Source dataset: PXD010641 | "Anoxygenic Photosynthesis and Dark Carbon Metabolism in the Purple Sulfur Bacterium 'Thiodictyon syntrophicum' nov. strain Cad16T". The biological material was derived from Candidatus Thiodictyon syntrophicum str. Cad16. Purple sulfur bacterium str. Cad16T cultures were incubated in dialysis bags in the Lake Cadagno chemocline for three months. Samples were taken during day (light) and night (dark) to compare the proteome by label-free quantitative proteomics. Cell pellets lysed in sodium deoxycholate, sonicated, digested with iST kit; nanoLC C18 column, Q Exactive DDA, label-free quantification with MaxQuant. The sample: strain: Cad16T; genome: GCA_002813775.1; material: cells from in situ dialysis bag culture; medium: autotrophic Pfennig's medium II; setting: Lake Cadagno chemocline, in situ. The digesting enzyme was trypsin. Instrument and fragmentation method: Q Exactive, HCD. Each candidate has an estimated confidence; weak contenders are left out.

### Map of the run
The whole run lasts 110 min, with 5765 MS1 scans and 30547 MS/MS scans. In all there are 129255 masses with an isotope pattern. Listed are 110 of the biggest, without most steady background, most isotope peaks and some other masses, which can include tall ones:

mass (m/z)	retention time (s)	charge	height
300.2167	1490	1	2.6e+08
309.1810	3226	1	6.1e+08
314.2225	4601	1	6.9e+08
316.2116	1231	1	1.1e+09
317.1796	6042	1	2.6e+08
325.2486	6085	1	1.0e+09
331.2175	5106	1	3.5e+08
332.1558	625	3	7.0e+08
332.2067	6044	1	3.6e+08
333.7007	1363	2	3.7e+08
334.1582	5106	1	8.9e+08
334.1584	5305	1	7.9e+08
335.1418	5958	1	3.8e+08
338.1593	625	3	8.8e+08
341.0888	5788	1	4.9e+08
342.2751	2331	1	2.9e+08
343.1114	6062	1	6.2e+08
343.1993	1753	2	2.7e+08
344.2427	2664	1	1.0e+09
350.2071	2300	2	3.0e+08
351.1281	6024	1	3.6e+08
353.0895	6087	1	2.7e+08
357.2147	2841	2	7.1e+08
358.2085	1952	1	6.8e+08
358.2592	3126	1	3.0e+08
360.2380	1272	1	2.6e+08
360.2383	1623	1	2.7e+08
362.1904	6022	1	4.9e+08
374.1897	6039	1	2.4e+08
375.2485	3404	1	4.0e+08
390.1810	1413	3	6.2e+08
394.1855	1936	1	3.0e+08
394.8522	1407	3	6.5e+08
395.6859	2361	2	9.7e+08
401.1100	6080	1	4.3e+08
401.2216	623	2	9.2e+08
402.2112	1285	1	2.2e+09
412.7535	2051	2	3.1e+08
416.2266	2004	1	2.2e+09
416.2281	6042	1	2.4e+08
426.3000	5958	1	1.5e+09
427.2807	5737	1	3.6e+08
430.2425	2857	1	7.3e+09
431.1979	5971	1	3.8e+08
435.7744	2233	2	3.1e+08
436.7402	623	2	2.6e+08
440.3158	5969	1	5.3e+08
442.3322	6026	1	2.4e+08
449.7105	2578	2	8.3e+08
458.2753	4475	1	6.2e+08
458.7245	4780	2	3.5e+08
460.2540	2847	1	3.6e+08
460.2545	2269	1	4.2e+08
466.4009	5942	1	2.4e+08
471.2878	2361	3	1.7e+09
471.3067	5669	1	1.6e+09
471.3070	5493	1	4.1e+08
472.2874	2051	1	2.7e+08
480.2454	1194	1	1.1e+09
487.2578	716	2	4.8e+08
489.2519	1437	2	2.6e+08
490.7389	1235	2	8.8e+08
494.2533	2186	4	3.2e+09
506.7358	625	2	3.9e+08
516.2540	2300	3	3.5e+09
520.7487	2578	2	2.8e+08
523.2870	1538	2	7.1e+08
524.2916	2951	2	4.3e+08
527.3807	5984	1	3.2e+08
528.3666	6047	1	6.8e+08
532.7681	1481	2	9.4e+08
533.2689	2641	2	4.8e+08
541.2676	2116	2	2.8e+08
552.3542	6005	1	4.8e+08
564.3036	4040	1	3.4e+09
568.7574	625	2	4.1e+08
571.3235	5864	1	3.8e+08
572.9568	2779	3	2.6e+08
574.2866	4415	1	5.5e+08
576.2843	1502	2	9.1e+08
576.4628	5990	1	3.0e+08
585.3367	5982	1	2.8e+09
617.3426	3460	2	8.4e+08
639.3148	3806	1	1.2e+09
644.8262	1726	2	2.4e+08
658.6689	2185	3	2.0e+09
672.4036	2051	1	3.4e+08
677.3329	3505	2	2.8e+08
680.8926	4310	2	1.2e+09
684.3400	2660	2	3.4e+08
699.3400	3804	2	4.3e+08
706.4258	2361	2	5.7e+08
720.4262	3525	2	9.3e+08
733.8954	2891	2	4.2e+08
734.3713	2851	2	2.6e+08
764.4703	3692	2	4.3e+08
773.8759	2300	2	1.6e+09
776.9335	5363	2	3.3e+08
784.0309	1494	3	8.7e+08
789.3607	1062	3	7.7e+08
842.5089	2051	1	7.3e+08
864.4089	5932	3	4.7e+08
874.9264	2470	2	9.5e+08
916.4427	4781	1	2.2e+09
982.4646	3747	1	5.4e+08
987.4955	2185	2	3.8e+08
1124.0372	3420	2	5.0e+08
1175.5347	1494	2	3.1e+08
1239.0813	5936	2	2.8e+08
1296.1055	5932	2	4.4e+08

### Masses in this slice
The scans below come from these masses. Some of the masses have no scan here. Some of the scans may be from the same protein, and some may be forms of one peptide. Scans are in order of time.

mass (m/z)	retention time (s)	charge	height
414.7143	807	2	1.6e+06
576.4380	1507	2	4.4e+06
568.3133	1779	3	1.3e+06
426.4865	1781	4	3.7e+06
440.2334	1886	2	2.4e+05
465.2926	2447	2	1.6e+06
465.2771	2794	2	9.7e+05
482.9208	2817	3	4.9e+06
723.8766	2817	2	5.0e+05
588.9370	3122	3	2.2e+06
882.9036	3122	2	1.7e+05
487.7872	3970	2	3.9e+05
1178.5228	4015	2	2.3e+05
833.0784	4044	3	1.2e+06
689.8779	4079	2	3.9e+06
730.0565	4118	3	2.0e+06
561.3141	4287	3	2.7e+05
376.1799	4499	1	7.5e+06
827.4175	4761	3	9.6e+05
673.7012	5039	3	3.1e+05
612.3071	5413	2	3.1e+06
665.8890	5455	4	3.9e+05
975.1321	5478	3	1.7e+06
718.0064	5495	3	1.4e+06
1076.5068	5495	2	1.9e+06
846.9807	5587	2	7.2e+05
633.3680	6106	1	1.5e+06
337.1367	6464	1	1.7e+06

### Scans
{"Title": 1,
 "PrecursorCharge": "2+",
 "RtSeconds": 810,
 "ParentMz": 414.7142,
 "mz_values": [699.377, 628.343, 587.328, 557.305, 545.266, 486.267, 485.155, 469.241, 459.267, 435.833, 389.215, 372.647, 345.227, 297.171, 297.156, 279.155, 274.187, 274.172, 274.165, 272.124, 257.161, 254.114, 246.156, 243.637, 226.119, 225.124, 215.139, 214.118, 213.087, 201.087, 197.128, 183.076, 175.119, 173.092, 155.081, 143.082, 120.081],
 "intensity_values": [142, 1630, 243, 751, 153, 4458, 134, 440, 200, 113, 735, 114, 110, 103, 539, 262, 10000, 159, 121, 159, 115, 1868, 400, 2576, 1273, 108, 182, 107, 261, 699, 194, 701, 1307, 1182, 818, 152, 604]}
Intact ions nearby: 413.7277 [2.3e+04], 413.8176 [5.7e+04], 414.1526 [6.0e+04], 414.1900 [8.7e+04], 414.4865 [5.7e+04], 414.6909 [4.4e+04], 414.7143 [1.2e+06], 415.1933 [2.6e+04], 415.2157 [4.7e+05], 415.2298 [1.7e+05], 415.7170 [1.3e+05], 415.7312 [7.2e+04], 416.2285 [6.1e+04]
Marked peaks: 175.12 [y1 +R]; 274.19 [y2 +V]; 389.22 [y3 +D]; 486.27 [y4 +P]; 243.64 [y4^2+]; 557.31 [y5 +A]; 279.16 [y5^2+]; 628.34 [y6 +A]; 699.38 [y7 +A]; 201.09 [b2 +EA]; 272.12 [b3 +A]; 257.16 [y2-NH3]; 469.24 [y4-NH3]; 183.08 [b2-H2O]; 254.11 [b3-H2O]; 173.09 [a2]; 143.08 [AA internal]; 213.09 [PD internal]; 214.12 [AAA internal]
Peptide: EAAAPDVR
Confidence in the match: confident
Protein: Thioredoxin family protein (THSYN_04810, A0A2K8U4K5, Candidatus Thiodictyon)

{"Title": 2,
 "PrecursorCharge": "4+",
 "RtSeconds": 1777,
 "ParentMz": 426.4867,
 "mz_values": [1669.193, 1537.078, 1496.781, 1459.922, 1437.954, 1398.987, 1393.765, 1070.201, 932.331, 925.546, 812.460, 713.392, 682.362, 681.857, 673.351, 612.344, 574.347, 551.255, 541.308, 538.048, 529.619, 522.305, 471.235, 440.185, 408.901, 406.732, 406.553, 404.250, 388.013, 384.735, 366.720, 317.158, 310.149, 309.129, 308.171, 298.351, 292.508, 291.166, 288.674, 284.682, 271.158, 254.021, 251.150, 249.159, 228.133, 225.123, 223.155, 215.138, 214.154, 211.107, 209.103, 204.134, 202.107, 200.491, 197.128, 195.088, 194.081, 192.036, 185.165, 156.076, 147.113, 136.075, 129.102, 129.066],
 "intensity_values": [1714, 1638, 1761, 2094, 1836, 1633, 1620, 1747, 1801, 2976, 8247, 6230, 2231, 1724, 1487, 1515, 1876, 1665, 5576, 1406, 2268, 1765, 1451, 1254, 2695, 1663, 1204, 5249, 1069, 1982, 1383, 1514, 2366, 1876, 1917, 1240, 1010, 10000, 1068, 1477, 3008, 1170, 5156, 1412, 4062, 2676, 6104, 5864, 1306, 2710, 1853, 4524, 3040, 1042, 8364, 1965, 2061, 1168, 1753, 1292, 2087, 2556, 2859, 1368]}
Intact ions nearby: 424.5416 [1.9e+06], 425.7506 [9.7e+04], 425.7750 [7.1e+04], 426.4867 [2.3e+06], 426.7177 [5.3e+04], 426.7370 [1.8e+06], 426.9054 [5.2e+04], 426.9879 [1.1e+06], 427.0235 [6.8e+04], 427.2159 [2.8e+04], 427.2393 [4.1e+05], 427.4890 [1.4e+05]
Marked peaks: 147.11 [y1 +K]; 204.13 [y2 +G]; 291.17 [y3 +S]; 404.25 [y4 +I]; 541.31 [y5 +H]; 271.16 [y5^2+]; 612.34 [y6 +A]; 713.39 [y7 +T]; 812.46 [y8 +V]; 406.73 [y8^2+]; 925.55 [y9 +I]; 681.86 [y13^2+]; 228.13 [b2 +VQ]; 129.10 [y1-H2O]; 673.35 [y13-NH3^2+]; 211.11 [b2-NH3]; 308.17 [GHI internal]; 309.13 [NGH internal]; 310.15 [TAH internal]; 682.36 [y13^2+ isotope]
Peptide: VQLENGHIVTAHISGK
Confidence in the match: confident
Protein: Translation initiation factor IF-1 (infA, A0A2K8U3M8, Candidatus Thiodictyon)

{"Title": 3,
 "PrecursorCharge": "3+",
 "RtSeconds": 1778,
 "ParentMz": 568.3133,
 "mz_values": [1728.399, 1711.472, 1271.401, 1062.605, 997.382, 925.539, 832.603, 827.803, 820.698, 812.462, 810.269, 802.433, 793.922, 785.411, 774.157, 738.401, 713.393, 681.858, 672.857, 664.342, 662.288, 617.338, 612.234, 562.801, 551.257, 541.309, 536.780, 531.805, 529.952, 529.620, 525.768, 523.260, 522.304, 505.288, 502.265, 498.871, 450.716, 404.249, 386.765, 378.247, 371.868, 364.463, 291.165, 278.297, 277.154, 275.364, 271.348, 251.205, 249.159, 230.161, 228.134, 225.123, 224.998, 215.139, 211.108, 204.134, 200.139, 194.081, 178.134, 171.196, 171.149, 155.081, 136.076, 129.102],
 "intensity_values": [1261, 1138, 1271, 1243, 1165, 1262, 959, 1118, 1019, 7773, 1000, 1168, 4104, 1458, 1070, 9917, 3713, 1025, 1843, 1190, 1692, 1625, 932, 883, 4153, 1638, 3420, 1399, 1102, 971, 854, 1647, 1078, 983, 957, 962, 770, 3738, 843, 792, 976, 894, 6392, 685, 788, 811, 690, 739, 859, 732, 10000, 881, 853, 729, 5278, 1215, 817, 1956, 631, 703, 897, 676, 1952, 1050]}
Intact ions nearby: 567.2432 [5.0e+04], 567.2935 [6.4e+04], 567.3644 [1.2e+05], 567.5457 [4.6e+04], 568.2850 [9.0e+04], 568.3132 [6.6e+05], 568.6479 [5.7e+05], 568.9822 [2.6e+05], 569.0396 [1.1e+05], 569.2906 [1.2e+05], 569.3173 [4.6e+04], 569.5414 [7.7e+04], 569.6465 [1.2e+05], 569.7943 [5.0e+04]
Same neutral mass as scan 2, at another charge and at about the same time. Recurring here: scan 2's y2, y3, y4, y5, y7, y8, y9 and y13^2+.
Marked peaks: 204.13 [y2 +GK]; 291.17 [y3 +S]; 404.25 [y4 +I]; 541.31 [y5 +H]; 713.39 [y7 +TA]; 812.46 [y8 +V]; 925.54 [y9 +I]; 1062.61 [y10 +H]; 531.81 [y10^2+]; 617.34 [y12^2+ +NG]; 681.86 [y13^2+ +E]; 738.40 [y14^2+ +L]; 802.43 [y15^2+ +Q]; 228.13 [b2 +VQ]; 129.10 [y1-H2O]; 672.86 [y13-H2O^2+]; 793.92 [y15-NH3^2+]; 211.11 [b2-NH3]; 200.14 [a2]
Peptide: VQLENGHIVTAHISGK
Confidence in the match: confident
Protein: Translation initiation factor IF-1 (infA, A0A2K8U3M8, Candidatus Thiodictyon)

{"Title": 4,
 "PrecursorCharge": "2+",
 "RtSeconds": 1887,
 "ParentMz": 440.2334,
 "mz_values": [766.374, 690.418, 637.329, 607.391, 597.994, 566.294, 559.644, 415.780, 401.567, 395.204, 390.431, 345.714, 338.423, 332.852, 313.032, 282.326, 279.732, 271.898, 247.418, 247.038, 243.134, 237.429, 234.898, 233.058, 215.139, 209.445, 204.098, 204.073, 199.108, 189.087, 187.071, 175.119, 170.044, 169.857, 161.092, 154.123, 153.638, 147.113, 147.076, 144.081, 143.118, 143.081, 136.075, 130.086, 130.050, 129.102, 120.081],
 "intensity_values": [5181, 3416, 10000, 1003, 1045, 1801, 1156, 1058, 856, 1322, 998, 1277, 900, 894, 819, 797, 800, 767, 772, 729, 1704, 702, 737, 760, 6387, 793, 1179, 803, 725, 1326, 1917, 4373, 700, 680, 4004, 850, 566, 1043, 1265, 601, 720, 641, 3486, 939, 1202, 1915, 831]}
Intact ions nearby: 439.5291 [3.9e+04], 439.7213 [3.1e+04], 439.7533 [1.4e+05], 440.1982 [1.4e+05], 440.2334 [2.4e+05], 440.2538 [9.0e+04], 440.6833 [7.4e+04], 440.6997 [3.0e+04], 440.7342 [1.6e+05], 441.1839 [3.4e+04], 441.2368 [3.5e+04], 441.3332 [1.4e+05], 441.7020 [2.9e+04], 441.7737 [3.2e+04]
Marked peaks: 175.12 [y1 +R]; 566.29 [y4 +YLD]; 637.33 [y5 +A]; 766.37 [y6 +E]; 243.13 [b2 +IE]; 215.14 [a2]; 136.08 [imm. Y]
Peptide: IEAYLDR
Confidence in the match: leaning
Next best: LEAYLDR (doubtful)
The I/L forms fit the peaks equally well.
Protein: 7-methyl-GTP pyrophosphatase (THSYN_09585, A0A2K8U6F3, Candidatus Thiodictyon), if the peptide is right

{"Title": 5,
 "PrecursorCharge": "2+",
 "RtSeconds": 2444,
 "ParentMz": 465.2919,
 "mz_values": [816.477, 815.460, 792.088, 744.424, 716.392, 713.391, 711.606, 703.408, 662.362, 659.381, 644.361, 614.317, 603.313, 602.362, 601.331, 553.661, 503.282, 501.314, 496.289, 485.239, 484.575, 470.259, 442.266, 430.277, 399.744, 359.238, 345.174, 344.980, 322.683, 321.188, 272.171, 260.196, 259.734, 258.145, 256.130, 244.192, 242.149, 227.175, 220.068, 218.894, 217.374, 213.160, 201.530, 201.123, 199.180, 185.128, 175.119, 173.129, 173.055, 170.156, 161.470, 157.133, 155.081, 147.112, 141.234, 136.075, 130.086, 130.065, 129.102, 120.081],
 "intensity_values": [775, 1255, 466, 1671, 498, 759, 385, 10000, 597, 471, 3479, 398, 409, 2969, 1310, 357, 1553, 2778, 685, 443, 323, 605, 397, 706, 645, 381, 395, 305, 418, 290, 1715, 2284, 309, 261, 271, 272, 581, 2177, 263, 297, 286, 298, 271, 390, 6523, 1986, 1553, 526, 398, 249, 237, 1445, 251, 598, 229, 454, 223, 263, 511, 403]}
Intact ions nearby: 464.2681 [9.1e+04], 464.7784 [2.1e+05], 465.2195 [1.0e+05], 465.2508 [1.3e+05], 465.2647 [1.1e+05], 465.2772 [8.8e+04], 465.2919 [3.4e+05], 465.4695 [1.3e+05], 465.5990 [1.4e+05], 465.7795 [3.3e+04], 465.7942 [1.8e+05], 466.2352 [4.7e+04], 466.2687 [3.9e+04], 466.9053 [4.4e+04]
Marked peaks: 175.12 [y1 +R]; 359.24 [y3 +LA]; 430.28 [y4 +A]; 501.31 [y5 +A]; 602.36 [y6 +T]; 703.41 [y7 +T]; 227.18 [b2 +LL]; 399.74 [y8-H2O^2+]; 199.18 [a2]; 157.13 [AL-CO internal]; 185.13 [AL internal]; 345.17 [TTAA internal]
Peptide: LLTTAALAR
Confidence in the match: confident
Protein: Phosphohistidine phosphatase (THSYN_09465, A0A2K8U6J1, Candidatus Thiodictyon)

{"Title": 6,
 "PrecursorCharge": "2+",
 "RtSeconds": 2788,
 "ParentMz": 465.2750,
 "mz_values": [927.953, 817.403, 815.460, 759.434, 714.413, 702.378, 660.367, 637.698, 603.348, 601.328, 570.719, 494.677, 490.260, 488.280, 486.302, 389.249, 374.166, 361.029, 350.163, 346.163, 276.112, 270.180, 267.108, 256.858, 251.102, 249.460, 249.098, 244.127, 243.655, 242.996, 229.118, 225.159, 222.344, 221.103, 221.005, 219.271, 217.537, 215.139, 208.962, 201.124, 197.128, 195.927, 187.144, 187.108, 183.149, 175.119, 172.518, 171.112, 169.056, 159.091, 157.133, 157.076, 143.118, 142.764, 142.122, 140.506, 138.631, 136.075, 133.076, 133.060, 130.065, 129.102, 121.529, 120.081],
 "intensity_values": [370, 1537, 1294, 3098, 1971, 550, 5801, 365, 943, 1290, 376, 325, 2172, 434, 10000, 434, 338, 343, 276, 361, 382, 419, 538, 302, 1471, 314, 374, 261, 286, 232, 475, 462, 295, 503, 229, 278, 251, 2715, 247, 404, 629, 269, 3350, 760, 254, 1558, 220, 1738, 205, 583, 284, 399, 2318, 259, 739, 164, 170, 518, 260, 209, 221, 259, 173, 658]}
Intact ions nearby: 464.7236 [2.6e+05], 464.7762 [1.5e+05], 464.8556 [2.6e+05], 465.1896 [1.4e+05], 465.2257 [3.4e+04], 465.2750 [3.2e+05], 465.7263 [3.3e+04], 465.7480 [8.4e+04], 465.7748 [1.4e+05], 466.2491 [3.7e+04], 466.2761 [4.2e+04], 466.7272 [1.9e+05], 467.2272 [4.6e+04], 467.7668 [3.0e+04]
Marked peaks: 175.12 [y1 +R]; 490.26 [y4 +VSE]; 603.35 [y5 +L]; 660.37 [y6 +G]; 759.43 [y7 +V]; 171.11 [b2 +GL]; 270.18 [b3 +V]; 374.17 [y3-NH3]; 143.12 [a2]
Peptide: GLVGLVSER
Confidence in the match: confident
Protein: phosphoenolpyruvate--protein phosphotransferase (THSYN_28690, A0A2K8UHC4, Candidatus Thiodictyon)

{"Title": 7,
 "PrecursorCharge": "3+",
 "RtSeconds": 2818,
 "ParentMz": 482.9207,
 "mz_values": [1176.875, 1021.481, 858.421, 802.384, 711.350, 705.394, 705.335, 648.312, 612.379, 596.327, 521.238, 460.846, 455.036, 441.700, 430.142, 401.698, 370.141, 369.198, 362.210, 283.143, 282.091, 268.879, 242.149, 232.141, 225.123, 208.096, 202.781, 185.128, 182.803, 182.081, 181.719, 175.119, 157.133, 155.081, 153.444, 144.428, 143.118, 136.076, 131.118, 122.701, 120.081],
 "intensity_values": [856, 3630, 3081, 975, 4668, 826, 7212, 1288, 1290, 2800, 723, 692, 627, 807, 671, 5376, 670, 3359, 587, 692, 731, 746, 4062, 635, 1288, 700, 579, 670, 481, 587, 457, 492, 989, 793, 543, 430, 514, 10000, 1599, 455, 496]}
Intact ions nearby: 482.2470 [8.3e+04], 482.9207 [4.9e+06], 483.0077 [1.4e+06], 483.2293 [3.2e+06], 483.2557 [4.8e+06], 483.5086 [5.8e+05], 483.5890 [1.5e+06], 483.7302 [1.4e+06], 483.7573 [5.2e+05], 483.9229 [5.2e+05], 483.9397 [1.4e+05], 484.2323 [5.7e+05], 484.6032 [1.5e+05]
Marked peaks: 175.12 [y1 +R]; 232.14 [y2 +G]; 369.20 [y3 +H]; 596.33 [y5 +QV]; 711.35 [y6 +D]; 858.42 [y7 +F]; 1021.48 [y8 +Y]; 242.15 [b2 +LQ]; 225.12 [b2-NH3]; 157.13 [AL-CO internal]; 185.13 [AL internal]; 120.08 [imm. F]; 136.08 [imm. Y]
Peptide: LQALYFDQVHGR
Confidence in the match: confident
Protein: Branched-chain-amino-acid aminotransferase (ilvE, A0A2K8U301, Candidatus Thiodictyon)

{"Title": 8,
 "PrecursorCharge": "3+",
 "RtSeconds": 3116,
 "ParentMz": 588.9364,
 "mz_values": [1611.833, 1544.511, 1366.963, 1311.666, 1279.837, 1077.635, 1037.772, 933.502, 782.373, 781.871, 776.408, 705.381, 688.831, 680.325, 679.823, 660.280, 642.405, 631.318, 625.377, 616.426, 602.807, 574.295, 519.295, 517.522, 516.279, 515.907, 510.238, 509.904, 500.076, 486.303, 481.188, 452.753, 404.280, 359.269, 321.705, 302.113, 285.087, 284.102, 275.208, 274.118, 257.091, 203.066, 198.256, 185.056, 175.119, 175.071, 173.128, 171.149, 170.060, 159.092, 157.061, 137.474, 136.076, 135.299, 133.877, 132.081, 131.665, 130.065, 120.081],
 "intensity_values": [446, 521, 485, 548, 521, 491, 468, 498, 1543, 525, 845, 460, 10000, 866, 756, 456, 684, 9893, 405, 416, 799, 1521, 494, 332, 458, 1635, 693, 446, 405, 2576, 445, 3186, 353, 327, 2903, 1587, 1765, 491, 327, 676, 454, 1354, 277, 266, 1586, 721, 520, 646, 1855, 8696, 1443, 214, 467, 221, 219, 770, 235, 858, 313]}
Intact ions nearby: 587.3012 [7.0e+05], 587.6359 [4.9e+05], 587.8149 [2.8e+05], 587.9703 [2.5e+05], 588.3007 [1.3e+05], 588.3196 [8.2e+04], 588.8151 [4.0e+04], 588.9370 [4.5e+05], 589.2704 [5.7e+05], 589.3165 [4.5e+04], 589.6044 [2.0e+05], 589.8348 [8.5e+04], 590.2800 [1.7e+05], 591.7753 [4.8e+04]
Marked peaks: 175.12 [y1 +R]; 486.30 [y4 +PLT]; 642.41 [y5 +R]; 321.71 [y5^2+]; 452.75 [y7^2+ +FD]; 574.30 [y10^2+ +GAD]; 602.81 [y11^2+ +G]; 631.32 [y12^2+ +G]; 688.83 [y13^2+ +D]; 781.87 [y14^2+ +W]; 203.07 [b2 +SD]; 625.38 [y5-NH3]; 679.82 [y13-H2O^2+]; 185.06 [b2-H2O]; 175.07 [a2]; 274.12 [DW-CO internal]; 302.11 [DW internal]; 120.08 [imm. F]; 159.09 [imm. W]; 680.33 [y13-H2O^2+ isotope]
Peptide: SDWDGGGADFDRPLTR
Confidence in the match: confident
Protein: Phosphohistidine phosphatase (THSYN_09465, A0A2K8U6J1, Candidatus Thiodictyon)

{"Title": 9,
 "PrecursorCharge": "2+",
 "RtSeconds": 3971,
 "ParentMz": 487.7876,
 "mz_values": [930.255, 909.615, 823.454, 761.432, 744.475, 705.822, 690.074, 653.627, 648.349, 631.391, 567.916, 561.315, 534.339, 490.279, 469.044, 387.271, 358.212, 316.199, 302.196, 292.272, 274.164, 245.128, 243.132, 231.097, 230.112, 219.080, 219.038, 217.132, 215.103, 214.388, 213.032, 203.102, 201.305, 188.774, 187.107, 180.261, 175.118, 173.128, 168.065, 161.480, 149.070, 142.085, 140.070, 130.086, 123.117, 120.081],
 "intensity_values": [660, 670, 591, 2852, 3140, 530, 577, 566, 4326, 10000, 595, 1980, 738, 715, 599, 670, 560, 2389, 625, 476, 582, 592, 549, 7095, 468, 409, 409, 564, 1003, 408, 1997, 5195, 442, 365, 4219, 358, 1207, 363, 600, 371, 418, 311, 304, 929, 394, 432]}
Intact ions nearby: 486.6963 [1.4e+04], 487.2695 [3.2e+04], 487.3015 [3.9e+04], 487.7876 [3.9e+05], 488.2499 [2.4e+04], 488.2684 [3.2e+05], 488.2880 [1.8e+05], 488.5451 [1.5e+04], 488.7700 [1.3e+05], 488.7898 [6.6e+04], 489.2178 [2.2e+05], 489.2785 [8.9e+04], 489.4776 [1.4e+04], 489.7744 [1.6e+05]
Marked peaks: 175.12 [y1 +R]; 387.27 [y3 +IV]; 534.34 [y4 +F]; 631.39 [y5 +P]; 316.20 [y5^2+]; 744.48 [y6 +L]; 231.10 [b2 +TE]; 203.10 [a2]; 217.13 [PF-CO internal]; 243.13 [EL internal]; 245.13 [PF internal]; 358.21 [LPF internal]; 120.08 [imm. F]
Peptide: TELPFIVR
Confidence in the match: confident
Protein: phosphoenolpyruvate--protein phosphotransferase (THSYN_28690, A0A2K8UHC4, Candidatus Thiodictyon)
Probably co-isolated: DVLSAAMLR [z=2] - 215.10 [b2]; 490.28 [y4]; 561.32 [y5]; 648.35 [y6]; 761.43 [y7]

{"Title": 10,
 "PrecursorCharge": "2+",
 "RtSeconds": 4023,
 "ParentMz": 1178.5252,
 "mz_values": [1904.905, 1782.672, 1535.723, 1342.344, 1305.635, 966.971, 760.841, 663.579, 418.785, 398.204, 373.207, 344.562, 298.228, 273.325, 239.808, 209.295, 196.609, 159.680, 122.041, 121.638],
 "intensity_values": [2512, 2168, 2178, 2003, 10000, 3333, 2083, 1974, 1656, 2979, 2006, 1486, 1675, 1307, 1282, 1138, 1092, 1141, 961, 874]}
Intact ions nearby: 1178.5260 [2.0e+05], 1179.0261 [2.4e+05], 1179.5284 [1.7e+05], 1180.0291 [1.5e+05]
Marked peaks: none made
Peptide: unidentified

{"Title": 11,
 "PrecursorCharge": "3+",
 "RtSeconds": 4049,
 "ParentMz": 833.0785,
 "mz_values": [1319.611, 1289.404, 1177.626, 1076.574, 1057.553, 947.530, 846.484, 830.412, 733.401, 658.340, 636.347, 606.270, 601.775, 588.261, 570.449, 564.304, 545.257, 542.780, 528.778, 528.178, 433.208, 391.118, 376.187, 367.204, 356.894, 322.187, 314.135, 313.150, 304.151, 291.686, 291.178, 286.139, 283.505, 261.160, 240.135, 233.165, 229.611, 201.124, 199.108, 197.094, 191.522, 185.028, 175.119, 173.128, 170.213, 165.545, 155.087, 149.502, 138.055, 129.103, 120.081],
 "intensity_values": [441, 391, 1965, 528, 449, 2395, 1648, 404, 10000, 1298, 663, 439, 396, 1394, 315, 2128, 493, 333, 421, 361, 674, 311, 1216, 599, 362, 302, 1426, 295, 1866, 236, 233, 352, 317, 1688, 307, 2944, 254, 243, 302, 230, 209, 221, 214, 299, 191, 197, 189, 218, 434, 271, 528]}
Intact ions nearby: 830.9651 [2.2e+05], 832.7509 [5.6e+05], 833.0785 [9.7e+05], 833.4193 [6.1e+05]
Marked peaks: 175.12 [y1 +R]; 322.19 [y2 +F]; 636.35 [y5 +NTV]; 733.40 [y6 +P]; 367.20 [y6^2+]; 846.48 [y7 +L]; 947.53 [y8 +T]; 1076.57 [y9 +E]; 1177.63 [y10 +T]; 545.26 [b5]; 658.34 [b6 +I]; 1319.61 [b12]; 199.11 [b2-NH3]; 313.15 [b3-H2O]; 314.14 [b3-NH3]; 601.78 [b11-H2O^2+]; 173.13 [TV-CO internal]; 201.12 [TV internal]; 120.08 [imm. F]
Peptide: SKDDVIQM(ox)EGTVTETLPNTVFR selected as M+1
Confidence in the match: fairly confident
Protein: Translation initiation factor IF-1 (infA, A0A2K8U3M8, Candidatus Thiodictyon)

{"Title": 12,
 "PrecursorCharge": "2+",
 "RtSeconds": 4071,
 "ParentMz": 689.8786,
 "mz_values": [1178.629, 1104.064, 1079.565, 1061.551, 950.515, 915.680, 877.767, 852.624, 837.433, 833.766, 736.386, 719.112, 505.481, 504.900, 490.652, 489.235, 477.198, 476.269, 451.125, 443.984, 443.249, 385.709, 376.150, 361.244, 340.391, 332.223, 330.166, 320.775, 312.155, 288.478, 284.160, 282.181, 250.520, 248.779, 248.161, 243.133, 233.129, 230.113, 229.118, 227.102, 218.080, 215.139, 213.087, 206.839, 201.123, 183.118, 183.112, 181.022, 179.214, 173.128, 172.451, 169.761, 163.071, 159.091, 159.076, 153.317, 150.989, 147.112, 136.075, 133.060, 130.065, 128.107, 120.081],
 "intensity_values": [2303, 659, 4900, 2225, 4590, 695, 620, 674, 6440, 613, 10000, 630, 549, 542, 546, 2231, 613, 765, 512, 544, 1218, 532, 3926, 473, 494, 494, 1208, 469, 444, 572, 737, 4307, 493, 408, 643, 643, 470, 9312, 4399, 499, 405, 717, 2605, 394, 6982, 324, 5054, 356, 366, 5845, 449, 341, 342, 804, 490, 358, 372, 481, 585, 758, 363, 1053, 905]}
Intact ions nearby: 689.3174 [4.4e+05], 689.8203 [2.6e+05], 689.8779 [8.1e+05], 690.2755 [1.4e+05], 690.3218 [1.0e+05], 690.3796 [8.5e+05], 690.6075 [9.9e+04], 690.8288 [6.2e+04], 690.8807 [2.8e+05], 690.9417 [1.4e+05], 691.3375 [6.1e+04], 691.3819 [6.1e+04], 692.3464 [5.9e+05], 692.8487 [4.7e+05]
Marked peaks: 147.11 [y1 +K]; 248.16 [y2 +T]; 361.24 [y3 +L]; 476.27 [y4 +D]; 736.39 [y6 +PY]; 837.43 [y7 +T]; 950.52 [y8 +L]; 1079.57 [y9 +E]; 1178.63 [y10 +V]; 201.12 [b2 +VT]; 1061.55 [y9-H2O]; 183.11 [b2-H2O]; 282.18 [b3-H2O]; 173.13 [a2]; 215.14 [LT internal]; 229.12 [VE internal]; 243.13 [EL internal]; 312.16 [TVE-H2O internal]; 330.17 [TVE internal]; 376.15 [PYD internal]; 443.25 [TVEL internal]; 477.20 [TPYD internal]; 489.24 [PYDL internal]; 136.08 [imm. Y]
Peptide: VTVELTPYDLTK
Confidence in the match: confident
Protein: Translation initiation factor IF-1 (infA, A0A2K8U3M8, Candidatus Thiodictyon)

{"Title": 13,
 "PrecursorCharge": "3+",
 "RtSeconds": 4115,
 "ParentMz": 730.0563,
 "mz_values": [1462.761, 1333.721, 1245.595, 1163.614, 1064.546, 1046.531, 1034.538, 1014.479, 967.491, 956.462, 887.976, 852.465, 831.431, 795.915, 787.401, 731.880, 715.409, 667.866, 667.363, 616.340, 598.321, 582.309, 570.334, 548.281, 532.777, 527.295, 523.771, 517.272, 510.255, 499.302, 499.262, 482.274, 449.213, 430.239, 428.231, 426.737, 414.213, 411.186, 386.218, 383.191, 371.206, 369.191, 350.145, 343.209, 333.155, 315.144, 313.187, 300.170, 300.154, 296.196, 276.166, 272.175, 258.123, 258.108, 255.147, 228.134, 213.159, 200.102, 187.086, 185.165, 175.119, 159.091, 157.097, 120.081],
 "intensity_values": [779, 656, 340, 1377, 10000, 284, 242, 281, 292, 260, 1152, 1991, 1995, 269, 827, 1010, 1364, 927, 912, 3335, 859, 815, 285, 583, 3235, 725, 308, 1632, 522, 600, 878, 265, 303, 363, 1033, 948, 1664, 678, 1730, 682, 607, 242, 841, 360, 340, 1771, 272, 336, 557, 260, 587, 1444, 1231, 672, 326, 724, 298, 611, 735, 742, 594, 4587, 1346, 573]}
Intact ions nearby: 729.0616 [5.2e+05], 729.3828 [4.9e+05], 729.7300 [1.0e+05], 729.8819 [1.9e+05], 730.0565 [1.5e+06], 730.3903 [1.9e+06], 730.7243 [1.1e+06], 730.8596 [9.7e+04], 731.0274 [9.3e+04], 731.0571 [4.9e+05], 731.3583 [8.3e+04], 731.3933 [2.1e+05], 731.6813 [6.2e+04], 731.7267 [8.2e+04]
Marked peaks: 175.12 [y1 +R]; 343.21 [y3 +PA]; 430.24 [y4 +S]; 517.27 [y5 +S]; 616.34 [y6 +V]; 715.41 [y7 +V]; 852.47 [y8 +H]; 426.74 [y8^2+]; 967.49 [y9 +D]; 1064.55 [y10 +P]; 532.78 [y10^2+]; 1163.61 [y11 +V]; 582.31 [y11^2+]; 1333.72 [y13 +GL]; 667.36 [y13^2+]; 1462.76 [y14 +E]; 731.88 [y14^2+]; 795.92 [y15^2+ +Q]; 831.43 [y16^2+ +A]; 887.98 [y17^2+ +L]; 157.10 [b2 +VG]; 228.13 [b3 +A]; 414.21 [b4 +W]; 527.30 [b5 +L]; 499.26 [y5-H2O]; 1046.53 [y10-H2O]; 523.77 [y10-H2O^2+]; 787.40 [y15-NH3^2+]; 386.22 [a4]; 499.30 [a5]; 185.17 [LV-CO internal]; 200.10 [AQ internal]; 213.16 [LV internal]; 258.11 [QE internal]; 258.12 [AW internal]; 272.18 [WL-CO internal]; 300.15 [EGL internal]; 300.17 [WL internal]; 313.19 [LAQ internal]; 315.14 [GAW internal]; 350.15 [PDH internal]; 371.21 [AWL internal]; 428.23 [GAWL internal]; 449.21 [VPDH internal]; 548.28 [PDHVV internal]; 159.09 [imm. W]; 667.87 [y13^2+ isotope]
Peptide: VGAWLAQEGLVPDHVVSSPAR
Confidence in the match: confident
Protein: Phosphohistidine phosphatase (THSYN_09465, A0A2K8U6J1, Candidatus Thiodictyon)

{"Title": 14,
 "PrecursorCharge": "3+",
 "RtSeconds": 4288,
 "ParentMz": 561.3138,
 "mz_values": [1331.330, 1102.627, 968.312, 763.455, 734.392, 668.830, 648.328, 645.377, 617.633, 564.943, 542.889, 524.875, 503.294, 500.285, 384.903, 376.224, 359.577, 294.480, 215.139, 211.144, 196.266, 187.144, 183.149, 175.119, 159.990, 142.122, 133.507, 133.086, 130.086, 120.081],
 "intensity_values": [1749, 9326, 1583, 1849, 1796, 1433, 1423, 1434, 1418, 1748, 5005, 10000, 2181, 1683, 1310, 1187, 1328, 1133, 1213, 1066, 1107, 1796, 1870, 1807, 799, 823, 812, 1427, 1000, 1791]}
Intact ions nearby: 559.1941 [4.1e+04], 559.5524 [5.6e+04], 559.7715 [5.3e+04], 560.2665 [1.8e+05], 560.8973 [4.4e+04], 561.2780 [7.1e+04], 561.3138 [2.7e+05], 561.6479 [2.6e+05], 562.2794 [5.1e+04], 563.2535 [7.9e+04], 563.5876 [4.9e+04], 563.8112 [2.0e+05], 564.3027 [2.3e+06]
Marked peaks: 175.12 [y1 +R]; 503.29 [y4 +TQV]; 1102.63 [y9]; 215.14 [b2 +IT]; 187.14 [a2]; 120.08 [imm. F]
Peptide: ITLDHPEIFLTQVR
Confidence in the match: fairly confident
Protein: phosphoenolpyruvate--protein phosphotransferase (THSYN_28690, A0A2K8UHC4, Candidatus Thiodictyon)

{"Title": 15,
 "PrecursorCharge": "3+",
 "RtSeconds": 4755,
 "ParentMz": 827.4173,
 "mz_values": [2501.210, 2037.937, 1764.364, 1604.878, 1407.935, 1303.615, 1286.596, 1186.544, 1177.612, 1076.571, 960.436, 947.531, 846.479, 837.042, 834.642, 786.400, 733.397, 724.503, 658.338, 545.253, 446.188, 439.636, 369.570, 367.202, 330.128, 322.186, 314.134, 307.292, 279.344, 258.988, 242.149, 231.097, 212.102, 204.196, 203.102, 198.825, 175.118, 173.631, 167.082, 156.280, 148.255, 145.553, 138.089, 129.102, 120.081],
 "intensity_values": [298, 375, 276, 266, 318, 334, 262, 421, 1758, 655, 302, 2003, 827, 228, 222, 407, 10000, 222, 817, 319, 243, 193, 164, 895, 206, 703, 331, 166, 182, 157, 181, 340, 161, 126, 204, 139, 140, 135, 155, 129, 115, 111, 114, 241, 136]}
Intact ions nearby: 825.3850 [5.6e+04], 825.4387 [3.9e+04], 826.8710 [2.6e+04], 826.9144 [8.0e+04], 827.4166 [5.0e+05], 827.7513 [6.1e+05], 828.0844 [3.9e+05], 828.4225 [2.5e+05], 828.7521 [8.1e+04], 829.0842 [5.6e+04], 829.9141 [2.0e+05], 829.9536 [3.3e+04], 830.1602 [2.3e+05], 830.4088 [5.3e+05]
Marked peaks: 175.12 [y1 +R]; 322.19 [y2 +F]; 733.40 [y6]; 367.20 [y6^2+]; 846.48 [y7 +L]; 947.53 [y8 +T]; 1076.57 [y9 +E]; 1177.61 [y10 +T]; 446.19 [b4]; 545.25 [b5 +V]; 658.34 [b6 +I]; 786.40 [b7 +Q]; 1303.62 [b12]; 314.13 [b3-NH3]; 1186.54 [b11-H2O]; 1286.60 [b12-NH3]; 203.10 [TE-CO internal]; 212.10 [PN internal]; 231.10 [TE internal]; 242.15 [IQ internal]; 330.13 [DDV internal]; 120.08 [imm. F]
Peptide: SKDDVIQMEGTVTETLPNTVFR
Confidence in the match: confident
Protein: Translation initiation factor IF-1 (infA, A0A2K8U3M8, Candidatus Thiodictyon)

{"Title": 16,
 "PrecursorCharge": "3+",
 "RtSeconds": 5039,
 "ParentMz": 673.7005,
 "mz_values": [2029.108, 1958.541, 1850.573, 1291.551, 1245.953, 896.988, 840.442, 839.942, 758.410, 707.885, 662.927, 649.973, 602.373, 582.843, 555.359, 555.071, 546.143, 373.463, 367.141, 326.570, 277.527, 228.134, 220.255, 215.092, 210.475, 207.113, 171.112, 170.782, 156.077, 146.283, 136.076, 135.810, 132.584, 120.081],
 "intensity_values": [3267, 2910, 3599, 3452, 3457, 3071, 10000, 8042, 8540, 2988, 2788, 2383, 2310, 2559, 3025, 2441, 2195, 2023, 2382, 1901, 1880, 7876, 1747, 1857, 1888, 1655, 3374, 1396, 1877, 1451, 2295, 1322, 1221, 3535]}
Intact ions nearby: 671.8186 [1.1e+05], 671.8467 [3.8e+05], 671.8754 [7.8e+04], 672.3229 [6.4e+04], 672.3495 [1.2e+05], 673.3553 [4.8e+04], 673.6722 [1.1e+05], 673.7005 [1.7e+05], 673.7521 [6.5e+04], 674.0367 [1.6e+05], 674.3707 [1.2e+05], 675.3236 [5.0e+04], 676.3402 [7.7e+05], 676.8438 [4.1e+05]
Marked peaks: 602.37 [y5]; 707.89 [y13^2+]; 758.41 [y14^2+ +T]; 839.94 [y15^2+ +Y]; 228.13 [b3 +AGV]; 136.08 [imm. Y]; 840.44 [y15^2+ isotope]
Peptide: AGVLYTPDLTSALDGITRR
Confidence in the match: fairly confident
Protein: Branched-chain-amino-acid aminotransferase (ilvE, A0A2K8U301, Candidatus Thiodictyon)

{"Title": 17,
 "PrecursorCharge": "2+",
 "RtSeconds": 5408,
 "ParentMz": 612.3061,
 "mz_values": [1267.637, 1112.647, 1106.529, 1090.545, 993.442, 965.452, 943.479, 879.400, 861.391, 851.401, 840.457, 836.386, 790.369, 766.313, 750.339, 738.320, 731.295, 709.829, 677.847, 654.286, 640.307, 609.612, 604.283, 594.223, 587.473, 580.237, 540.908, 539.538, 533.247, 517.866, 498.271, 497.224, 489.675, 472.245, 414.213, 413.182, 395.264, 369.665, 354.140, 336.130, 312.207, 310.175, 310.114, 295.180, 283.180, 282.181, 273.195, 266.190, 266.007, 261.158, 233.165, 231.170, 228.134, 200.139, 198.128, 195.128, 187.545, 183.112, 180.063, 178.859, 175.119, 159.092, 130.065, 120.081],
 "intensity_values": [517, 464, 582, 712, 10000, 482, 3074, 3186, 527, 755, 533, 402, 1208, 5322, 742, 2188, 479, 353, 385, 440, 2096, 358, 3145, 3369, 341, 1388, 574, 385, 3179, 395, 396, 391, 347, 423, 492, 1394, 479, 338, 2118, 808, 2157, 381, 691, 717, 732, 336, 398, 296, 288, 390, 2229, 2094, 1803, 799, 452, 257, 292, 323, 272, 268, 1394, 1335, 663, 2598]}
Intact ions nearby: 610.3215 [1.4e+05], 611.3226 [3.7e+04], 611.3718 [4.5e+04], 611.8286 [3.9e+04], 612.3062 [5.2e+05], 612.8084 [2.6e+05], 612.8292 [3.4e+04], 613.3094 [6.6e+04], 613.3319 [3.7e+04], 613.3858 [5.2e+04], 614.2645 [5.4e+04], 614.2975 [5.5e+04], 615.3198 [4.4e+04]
Marked peaks: 231.17 [y2 +LV]; 354.14 [b3 +DTH]; 580.24 [b5 +PE]; 766.31 [b6 +W]; 879.40 [b7 +L]; 993.44 [b8 +N]; 497.22 [b8^2+]; 1106.53 [b9 +L]; 336.13 [b3-H2O]; 861.39 [b7-H2O]; 738.32 [a6]; 851.40 [a7]; 965.45 [a8]; 413.18 [PEW internal]; 414.21 [WLN internal]; 640.31 [PEWLN internal]; 159.09 [imm. W]
Peptide: DTHPEWLNLV
Confidence in the match: confident
Protein: Branched-chain-amino-acid aminotransferase (ilvE, A0A2K8U301, Candidatus Thiodictyon)

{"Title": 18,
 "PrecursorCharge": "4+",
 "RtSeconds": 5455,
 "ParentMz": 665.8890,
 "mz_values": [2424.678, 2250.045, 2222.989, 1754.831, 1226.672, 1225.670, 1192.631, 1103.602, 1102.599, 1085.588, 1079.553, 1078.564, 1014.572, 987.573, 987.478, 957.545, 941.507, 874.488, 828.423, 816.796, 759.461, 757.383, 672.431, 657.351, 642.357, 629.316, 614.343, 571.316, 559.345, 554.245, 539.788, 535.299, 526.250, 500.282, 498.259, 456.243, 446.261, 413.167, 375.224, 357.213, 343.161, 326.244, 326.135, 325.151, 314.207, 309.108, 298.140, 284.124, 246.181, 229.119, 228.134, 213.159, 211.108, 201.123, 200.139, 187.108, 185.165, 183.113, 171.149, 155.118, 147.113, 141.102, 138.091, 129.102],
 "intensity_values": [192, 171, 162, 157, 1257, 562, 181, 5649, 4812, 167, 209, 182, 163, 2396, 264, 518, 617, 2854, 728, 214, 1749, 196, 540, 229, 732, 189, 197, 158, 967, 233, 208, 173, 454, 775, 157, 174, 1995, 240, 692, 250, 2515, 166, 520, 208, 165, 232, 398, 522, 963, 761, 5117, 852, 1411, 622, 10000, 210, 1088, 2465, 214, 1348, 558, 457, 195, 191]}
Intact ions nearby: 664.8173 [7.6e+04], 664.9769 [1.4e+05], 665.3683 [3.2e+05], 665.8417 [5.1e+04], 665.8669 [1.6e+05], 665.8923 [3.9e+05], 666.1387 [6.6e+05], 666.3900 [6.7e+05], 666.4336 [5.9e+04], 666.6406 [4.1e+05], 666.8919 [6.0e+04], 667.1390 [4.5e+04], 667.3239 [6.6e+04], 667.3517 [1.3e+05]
Marked peaks: 500.28 [y4]; 571.32 [y5 +A]; 642.36 [y6 +A]; 757.38 [y7 +D]; 828.42 [y8 +A]; 941.51 [y9 +L]; 1078.56 [y10 +H]; 539.79 [y10^2+]; 957.55 [y18^2+]; 1014.57 [y19^2+ +N]; 816.80 [y23^3+]; 213.16 [b2 +VL]; 326.24 [b3 +L]; 1102.60 [y21-H2O^2+]; 185.17 [a2]
Peptide: VLLIGHNPGLQTLLLHLADAAPVER
Confidence in the match: fairly confident
Protein: Phosphohistidine phosphatase (THSYN_09465, A0A2K8U6J1, Candidatus Thiodictyon)
Probably co-isolated: NLDLDSIIAEVK [z=2] - 147.11 [y1]; 228.13 [b2]; 246.18 [y2]; 343.16 [b3]; 375.22 [y3]; 446.26 [y4]; 456.24 [b4]; 559.35 [y5]; 672.43 [y6]; 759.46 [y7]; 874.49 [y8]; 987.57 [y9]

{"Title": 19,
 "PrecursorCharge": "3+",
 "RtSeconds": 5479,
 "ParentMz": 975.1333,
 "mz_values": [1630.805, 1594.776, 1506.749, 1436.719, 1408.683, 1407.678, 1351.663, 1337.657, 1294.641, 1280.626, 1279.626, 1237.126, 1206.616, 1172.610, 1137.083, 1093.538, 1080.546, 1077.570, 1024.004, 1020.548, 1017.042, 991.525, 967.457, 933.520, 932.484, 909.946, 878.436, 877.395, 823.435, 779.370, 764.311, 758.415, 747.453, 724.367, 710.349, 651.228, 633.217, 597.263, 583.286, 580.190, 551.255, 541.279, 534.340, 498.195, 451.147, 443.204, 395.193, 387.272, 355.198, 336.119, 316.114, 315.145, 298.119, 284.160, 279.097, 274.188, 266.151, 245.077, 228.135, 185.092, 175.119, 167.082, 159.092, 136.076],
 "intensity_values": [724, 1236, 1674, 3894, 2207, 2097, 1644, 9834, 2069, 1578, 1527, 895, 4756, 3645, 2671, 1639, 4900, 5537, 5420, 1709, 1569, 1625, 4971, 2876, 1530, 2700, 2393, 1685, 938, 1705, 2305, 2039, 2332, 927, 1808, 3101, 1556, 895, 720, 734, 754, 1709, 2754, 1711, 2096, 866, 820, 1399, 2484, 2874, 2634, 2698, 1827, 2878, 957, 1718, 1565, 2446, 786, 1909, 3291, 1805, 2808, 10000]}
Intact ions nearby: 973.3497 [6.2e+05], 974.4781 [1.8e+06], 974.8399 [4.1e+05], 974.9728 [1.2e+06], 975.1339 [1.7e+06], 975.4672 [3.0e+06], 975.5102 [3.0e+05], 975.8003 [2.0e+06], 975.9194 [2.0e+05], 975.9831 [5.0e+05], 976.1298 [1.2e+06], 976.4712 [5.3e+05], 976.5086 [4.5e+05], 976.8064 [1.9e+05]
Marked peaks: 175.12 [y1 +R]; 274.19 [y2 +V]; 387.27 [y3 +I]; 534.34 [y4 +F]; 747.45 [y6 +NV]; 933.52 [y8 +GE]; 1020.55 [y9 +S]; 1077.57 [y10 +G]; 1206.62 [y11 +E]; 1337.66 [y12 +M]; 1436.72 [y13 +V]; 1630.81 [y15 +GH]; 909.95 [y17^2+ +TS]; 967.46 [y18^2+ +D]; 1024.00 [y19^2+ +L]; 1080.55 [y20^2+ +L]; 1137.08 [y21^2+ +L]; 1172.61 [y22^2+ +A]; 1237.13 [y23^2+ +E]; 1294.64 [y24^2+ +D]; 336.12 [b3 +DGY]; 451.15 [b4 +D]; 580.19 [b5 +E]; 651.23 [b6 +A]; 764.31 [b7 +L]; 877.40 [b8 +L]; 710.35 [y13-NH3^2+]; 633.22 [b6-H2O]; 245.08 [DE internal]; 279.10 [YD internal]; 316.11 [DEA internal]; 136.08 [imm. Y]
Peptide: DGYDEALLLDTSGHVMEGSGENVFIVR
Confidence in the match: confident
Protein: Branched-chain-amino-acid aminotransferase (ilvE, A0A2K8U301, Candidatus Thiodictyon)

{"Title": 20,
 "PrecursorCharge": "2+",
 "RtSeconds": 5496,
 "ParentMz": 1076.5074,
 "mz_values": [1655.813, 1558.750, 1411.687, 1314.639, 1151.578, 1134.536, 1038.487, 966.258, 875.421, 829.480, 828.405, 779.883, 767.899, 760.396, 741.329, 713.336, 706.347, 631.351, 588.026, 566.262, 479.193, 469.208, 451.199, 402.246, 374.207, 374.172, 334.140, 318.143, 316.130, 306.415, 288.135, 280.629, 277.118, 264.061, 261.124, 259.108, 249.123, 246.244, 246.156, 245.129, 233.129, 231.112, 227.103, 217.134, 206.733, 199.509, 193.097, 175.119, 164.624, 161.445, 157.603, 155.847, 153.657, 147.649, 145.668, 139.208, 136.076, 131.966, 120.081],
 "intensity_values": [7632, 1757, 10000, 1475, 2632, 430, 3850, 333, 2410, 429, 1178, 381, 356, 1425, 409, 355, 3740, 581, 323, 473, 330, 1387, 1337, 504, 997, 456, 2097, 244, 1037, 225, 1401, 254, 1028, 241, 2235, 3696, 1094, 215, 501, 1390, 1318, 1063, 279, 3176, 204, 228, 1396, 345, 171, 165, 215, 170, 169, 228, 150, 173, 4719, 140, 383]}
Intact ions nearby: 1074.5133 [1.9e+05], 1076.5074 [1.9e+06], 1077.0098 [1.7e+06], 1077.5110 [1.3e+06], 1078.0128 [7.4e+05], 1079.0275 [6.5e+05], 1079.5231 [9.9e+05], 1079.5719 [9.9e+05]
Marked peaks: 175.12 [y1 +R]; 246.16 [y2 +A]; 402.25 [y4 +GV]; 631.35 [y6 +TQ]; 760.40 [y7 +E]; 875.42 [y8 +D]; 1038.49 [y9 +Y]; 1151.58 [y10 +L]; 1314.64 [y11 +Y]; 1411.69 [y12 +P]; 706.35 [y12^2+]; 1558.75 [y13 +F]; 779.88 [y13^2+]; 1655.81 [y14 +P]; 828.41 [y14^2+]; 277.12 [b2 +EF]; 334.14 [b3 +G]; 741.33 [b6 +YPF]; 1134.54 [y10-NH3]; 259.11 [b2-H2O]; 316.13 [b3-H2O]; 479.19 [b4-H2O]; 249.12 [a2]; 217.13 [PF-CO internal]; 233.13 [YP-CO internal]; 245.13 [PF internal]; 261.12 [YP internal]; 318.14 [GYP internal]; 374.21 [PYL internal]; 120.08 [imm. F]; 136.08 [imm. Y]
Peptide: EFGYPFPYLYDETQGVAR
Confidence in the match: confident
Protein: Thioredoxin family protein (THSYN_04810, A0A2K8U4K5, Candidatus Thiodictyon)

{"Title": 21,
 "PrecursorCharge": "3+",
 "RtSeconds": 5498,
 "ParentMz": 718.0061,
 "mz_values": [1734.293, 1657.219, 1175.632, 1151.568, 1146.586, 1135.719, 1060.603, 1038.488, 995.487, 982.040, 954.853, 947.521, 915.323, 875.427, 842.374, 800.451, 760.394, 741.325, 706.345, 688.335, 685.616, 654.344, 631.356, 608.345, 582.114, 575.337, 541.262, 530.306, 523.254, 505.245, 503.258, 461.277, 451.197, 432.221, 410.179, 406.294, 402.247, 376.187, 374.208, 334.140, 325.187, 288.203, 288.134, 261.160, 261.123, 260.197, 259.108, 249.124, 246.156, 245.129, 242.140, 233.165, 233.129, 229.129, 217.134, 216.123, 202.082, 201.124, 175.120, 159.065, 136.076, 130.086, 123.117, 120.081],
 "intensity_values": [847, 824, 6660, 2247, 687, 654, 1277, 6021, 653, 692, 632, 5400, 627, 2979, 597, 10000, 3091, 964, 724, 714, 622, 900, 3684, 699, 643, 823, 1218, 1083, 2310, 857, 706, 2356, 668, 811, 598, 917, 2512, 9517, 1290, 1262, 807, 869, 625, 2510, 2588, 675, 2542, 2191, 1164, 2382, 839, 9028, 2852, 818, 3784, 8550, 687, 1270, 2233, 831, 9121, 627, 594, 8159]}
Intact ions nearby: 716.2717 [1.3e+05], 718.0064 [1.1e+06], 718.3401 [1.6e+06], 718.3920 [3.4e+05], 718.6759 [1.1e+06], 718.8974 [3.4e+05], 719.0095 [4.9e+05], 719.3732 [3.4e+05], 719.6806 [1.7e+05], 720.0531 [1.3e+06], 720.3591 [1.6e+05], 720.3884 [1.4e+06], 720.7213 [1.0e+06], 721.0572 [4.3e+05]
The same neutral mass as scan 20, in a different charge state and at about the same time. Shared peaks include that scan's y2, y4, y6, y7, y8, y9, y10 and y12^2+.
Marked peaks: 175.12 [y1 +R]; 246.16 [y2 +A]; 402.25 [y4 +GV]; 530.31 [y5 +Q]; 631.36 [y6 +T]; 760.39 [y7 +E]; 875.43 [y8 +D]; 1038.49 [y9 +Y]; 1151.57 [y10 +L]; 706.35 [y12^2+ +PY]; 334.14 [b3 +EFG]; 741.33 [b6 +YPF]; 229.13 [y2-NH3]; 259.11 [b2-H2O]; 249.12 [a2]; 374.21 [PYL internal]; 505.25 [YPFP internal]; 120.08 [imm. F]; 136.08 [imm. Y]
Peptide: EFGYPFPYLYDETQGVAR
Confidence in the match: confident
Protein: Thioredoxin family protein (THSYN_04810, A0A2K8U4K5, Candidatus Thiodictyon)
Probably co-isolated: FLDIFPQVTDIK [z=2] - 260.20 [y2]; 261.16 [b2]; 376.19 [b3]; 575.34 [y5]; 800.45 [y7]; 947.52 [y8]; 1060.60 [y9]; 1175.63 [y10]

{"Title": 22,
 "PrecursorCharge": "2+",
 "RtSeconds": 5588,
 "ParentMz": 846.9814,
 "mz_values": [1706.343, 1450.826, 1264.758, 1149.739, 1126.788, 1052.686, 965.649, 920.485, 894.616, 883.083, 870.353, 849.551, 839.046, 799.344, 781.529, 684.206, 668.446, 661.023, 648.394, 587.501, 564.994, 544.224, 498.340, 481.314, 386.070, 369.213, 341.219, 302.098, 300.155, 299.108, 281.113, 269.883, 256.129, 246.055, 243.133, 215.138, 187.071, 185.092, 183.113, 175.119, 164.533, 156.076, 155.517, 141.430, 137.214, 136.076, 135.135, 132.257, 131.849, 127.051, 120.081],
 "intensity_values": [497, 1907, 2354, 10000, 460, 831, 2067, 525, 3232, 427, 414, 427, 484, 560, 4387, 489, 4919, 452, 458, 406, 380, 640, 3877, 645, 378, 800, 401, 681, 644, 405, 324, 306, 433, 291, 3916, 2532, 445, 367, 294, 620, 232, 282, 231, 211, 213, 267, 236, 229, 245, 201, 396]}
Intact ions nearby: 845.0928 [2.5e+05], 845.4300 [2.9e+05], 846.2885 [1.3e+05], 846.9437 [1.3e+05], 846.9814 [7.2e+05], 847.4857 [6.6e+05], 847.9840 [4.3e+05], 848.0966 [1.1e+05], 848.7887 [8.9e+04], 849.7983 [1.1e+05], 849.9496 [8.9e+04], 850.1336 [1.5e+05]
Marked peaks: 175.12 [y1 +R]; 498.34 [y4 +PLI]; 668.45 [y6 +GL]; 781.53 [y7 +I]; 894.62 [y8 +L]; 965.65 [y9 +A]; 1052.69 [y10 +S]; 1149.74 [y11 +P]; 1264.76 [y12 +D]; 1450.83 [y14 +GE]; 243.13 [b2 +LE]; 300.16 [b3 +G]; 544.22 [b5 +ED]; 799.34 [b8 +PSA]; 481.31 [y4-NH3]; 215.14 [a2]; 185.09 [PS internal]; 187.07 [EG internal]; 256.13 [PSA internal]; 302.10 [GED internal]; 369.21 [PSAL internal]
Peptide: LEGEDPSALIGLPLIR
Confidence in the match: confident
Protein: 7-methyl-GTP pyrophosphatase (THSYN_09585, A0A2K8U6F3, Candidatus Thiodictyon)

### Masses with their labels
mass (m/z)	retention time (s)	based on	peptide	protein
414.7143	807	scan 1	EAAAPDVR	Thioredoxin family protein (A0A2K8U4K5)
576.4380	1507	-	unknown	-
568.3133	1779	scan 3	VQLENGHIVTAHISGK	infA
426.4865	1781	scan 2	VQLENGHIVTAHISGK	infA
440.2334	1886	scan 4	IEAYLDR (uncertain)	7-methyl-GTP pyrophosphatase (A0A2K8U6F3), if the peptide is right
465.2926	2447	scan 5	LLTTAALAR	Phosphohistidine phosphatase (A0A2K8U6J1)
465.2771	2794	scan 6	GLVGLVSER	phosphoenolpyruvate--protein phosphotransferase (A0A2K8UHC4)
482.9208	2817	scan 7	LQALYFDQVHGR	ilvE
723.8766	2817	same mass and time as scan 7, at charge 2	LQALYFDQVHGR	ilvE
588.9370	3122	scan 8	SDWDGGGADFDRPLTR	Phosphohistidine phosphatase (A0A2K8U6J1)
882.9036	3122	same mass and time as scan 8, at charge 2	SDWDGGGADFDRPLTR	Phosphohistidine phosphatase (A0A2K8U6J1)
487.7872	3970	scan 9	TELPFIVR	phosphoenolpyruvate--protein phosphotransferase (A0A2K8UHC4)
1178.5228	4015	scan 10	unknown	-
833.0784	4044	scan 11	SKDDVIQM(ox)EGTVTETLPNTVFR selected as M+1	infA
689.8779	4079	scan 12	VTVELTPYDLTK	infA
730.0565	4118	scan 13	VGAWLAQEGLVPDHVVSSPAR	Phosphohistidine phosphatase (A0A2K8U6J1)
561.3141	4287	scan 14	ITLDHPEIFLTQVR	phosphoenolpyruvate--protein phosphotransferase (A0A2K8UHC4)
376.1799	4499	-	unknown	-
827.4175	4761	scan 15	SKDDVIQMEGTVTETLPNTVFR	infA
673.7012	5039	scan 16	AGVLYTPDLTSALDGITRR	ilvE
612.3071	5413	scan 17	DTHPEWLNLV	ilvE
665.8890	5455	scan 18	VLLIGHNPGLQTLLLHLADAAPVER	Phosphohistidine phosphatase (A0A2K8U6J1)
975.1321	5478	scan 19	DGYDEALLLDTSGHVMEGSGENVFIVR	ilvE
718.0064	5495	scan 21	EFGYPFPYLYDETQGVAR	Thioredoxin family protein (A0A2K8U4K5)
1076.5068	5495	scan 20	EFGYPFPYLYDETQGVAR	Thioredoxin family protein (A0A2K8U4K5)
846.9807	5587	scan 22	LEGEDPSALIGLPLIR	7-methyl-GTP pyrophosphatase (A0A2K8U6F3)
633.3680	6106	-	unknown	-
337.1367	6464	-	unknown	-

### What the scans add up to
- Scans 1, 20 and 21: 2 peptides of Thioredoxin family protein (THSYN_04810, A0A2K8U4K5, Candidatus Thiodictyon). These scans cover residues 97-114 and 145-152 of its 185 residues.
- Scans 2, 3, 11, 12 and 15: 3 peptides of Translation initiation factor IF-1 (infA, A0A2K8U3M8, Candidatus Thiodictyon). These scans cover residues 2-39 and 53-64 of its 72 residues.
- Scans 5, 8, 13 and 18: 4 peptides of Phosphohistidine phosphatase (THSYN_09465, A0A2K8U6J1, Candidatus Thiodictyon). These scans cover residues 13-28, 37-57, 105-129 and 134-142 of its 174 residues.
- Scans 6, 9 and 14: 3 peptides of phosphoenolpyruvate--protein phosphotransferase (THSYN_28690, A0A2K8UHC4, Candidatus Thiodictyon). These scans cover residues 73-81, 469-476 and 533-546 of its 753 residues.
- Scans 7, 16, 17 and 19: 4 peptides of Branched-chain-amino-acid aminotransferase (ilvE, A0A2K8U301, Candidatus Thiodictyon). These scans cover residues 179-224, 285-296 and 298-307 of its 307 residues.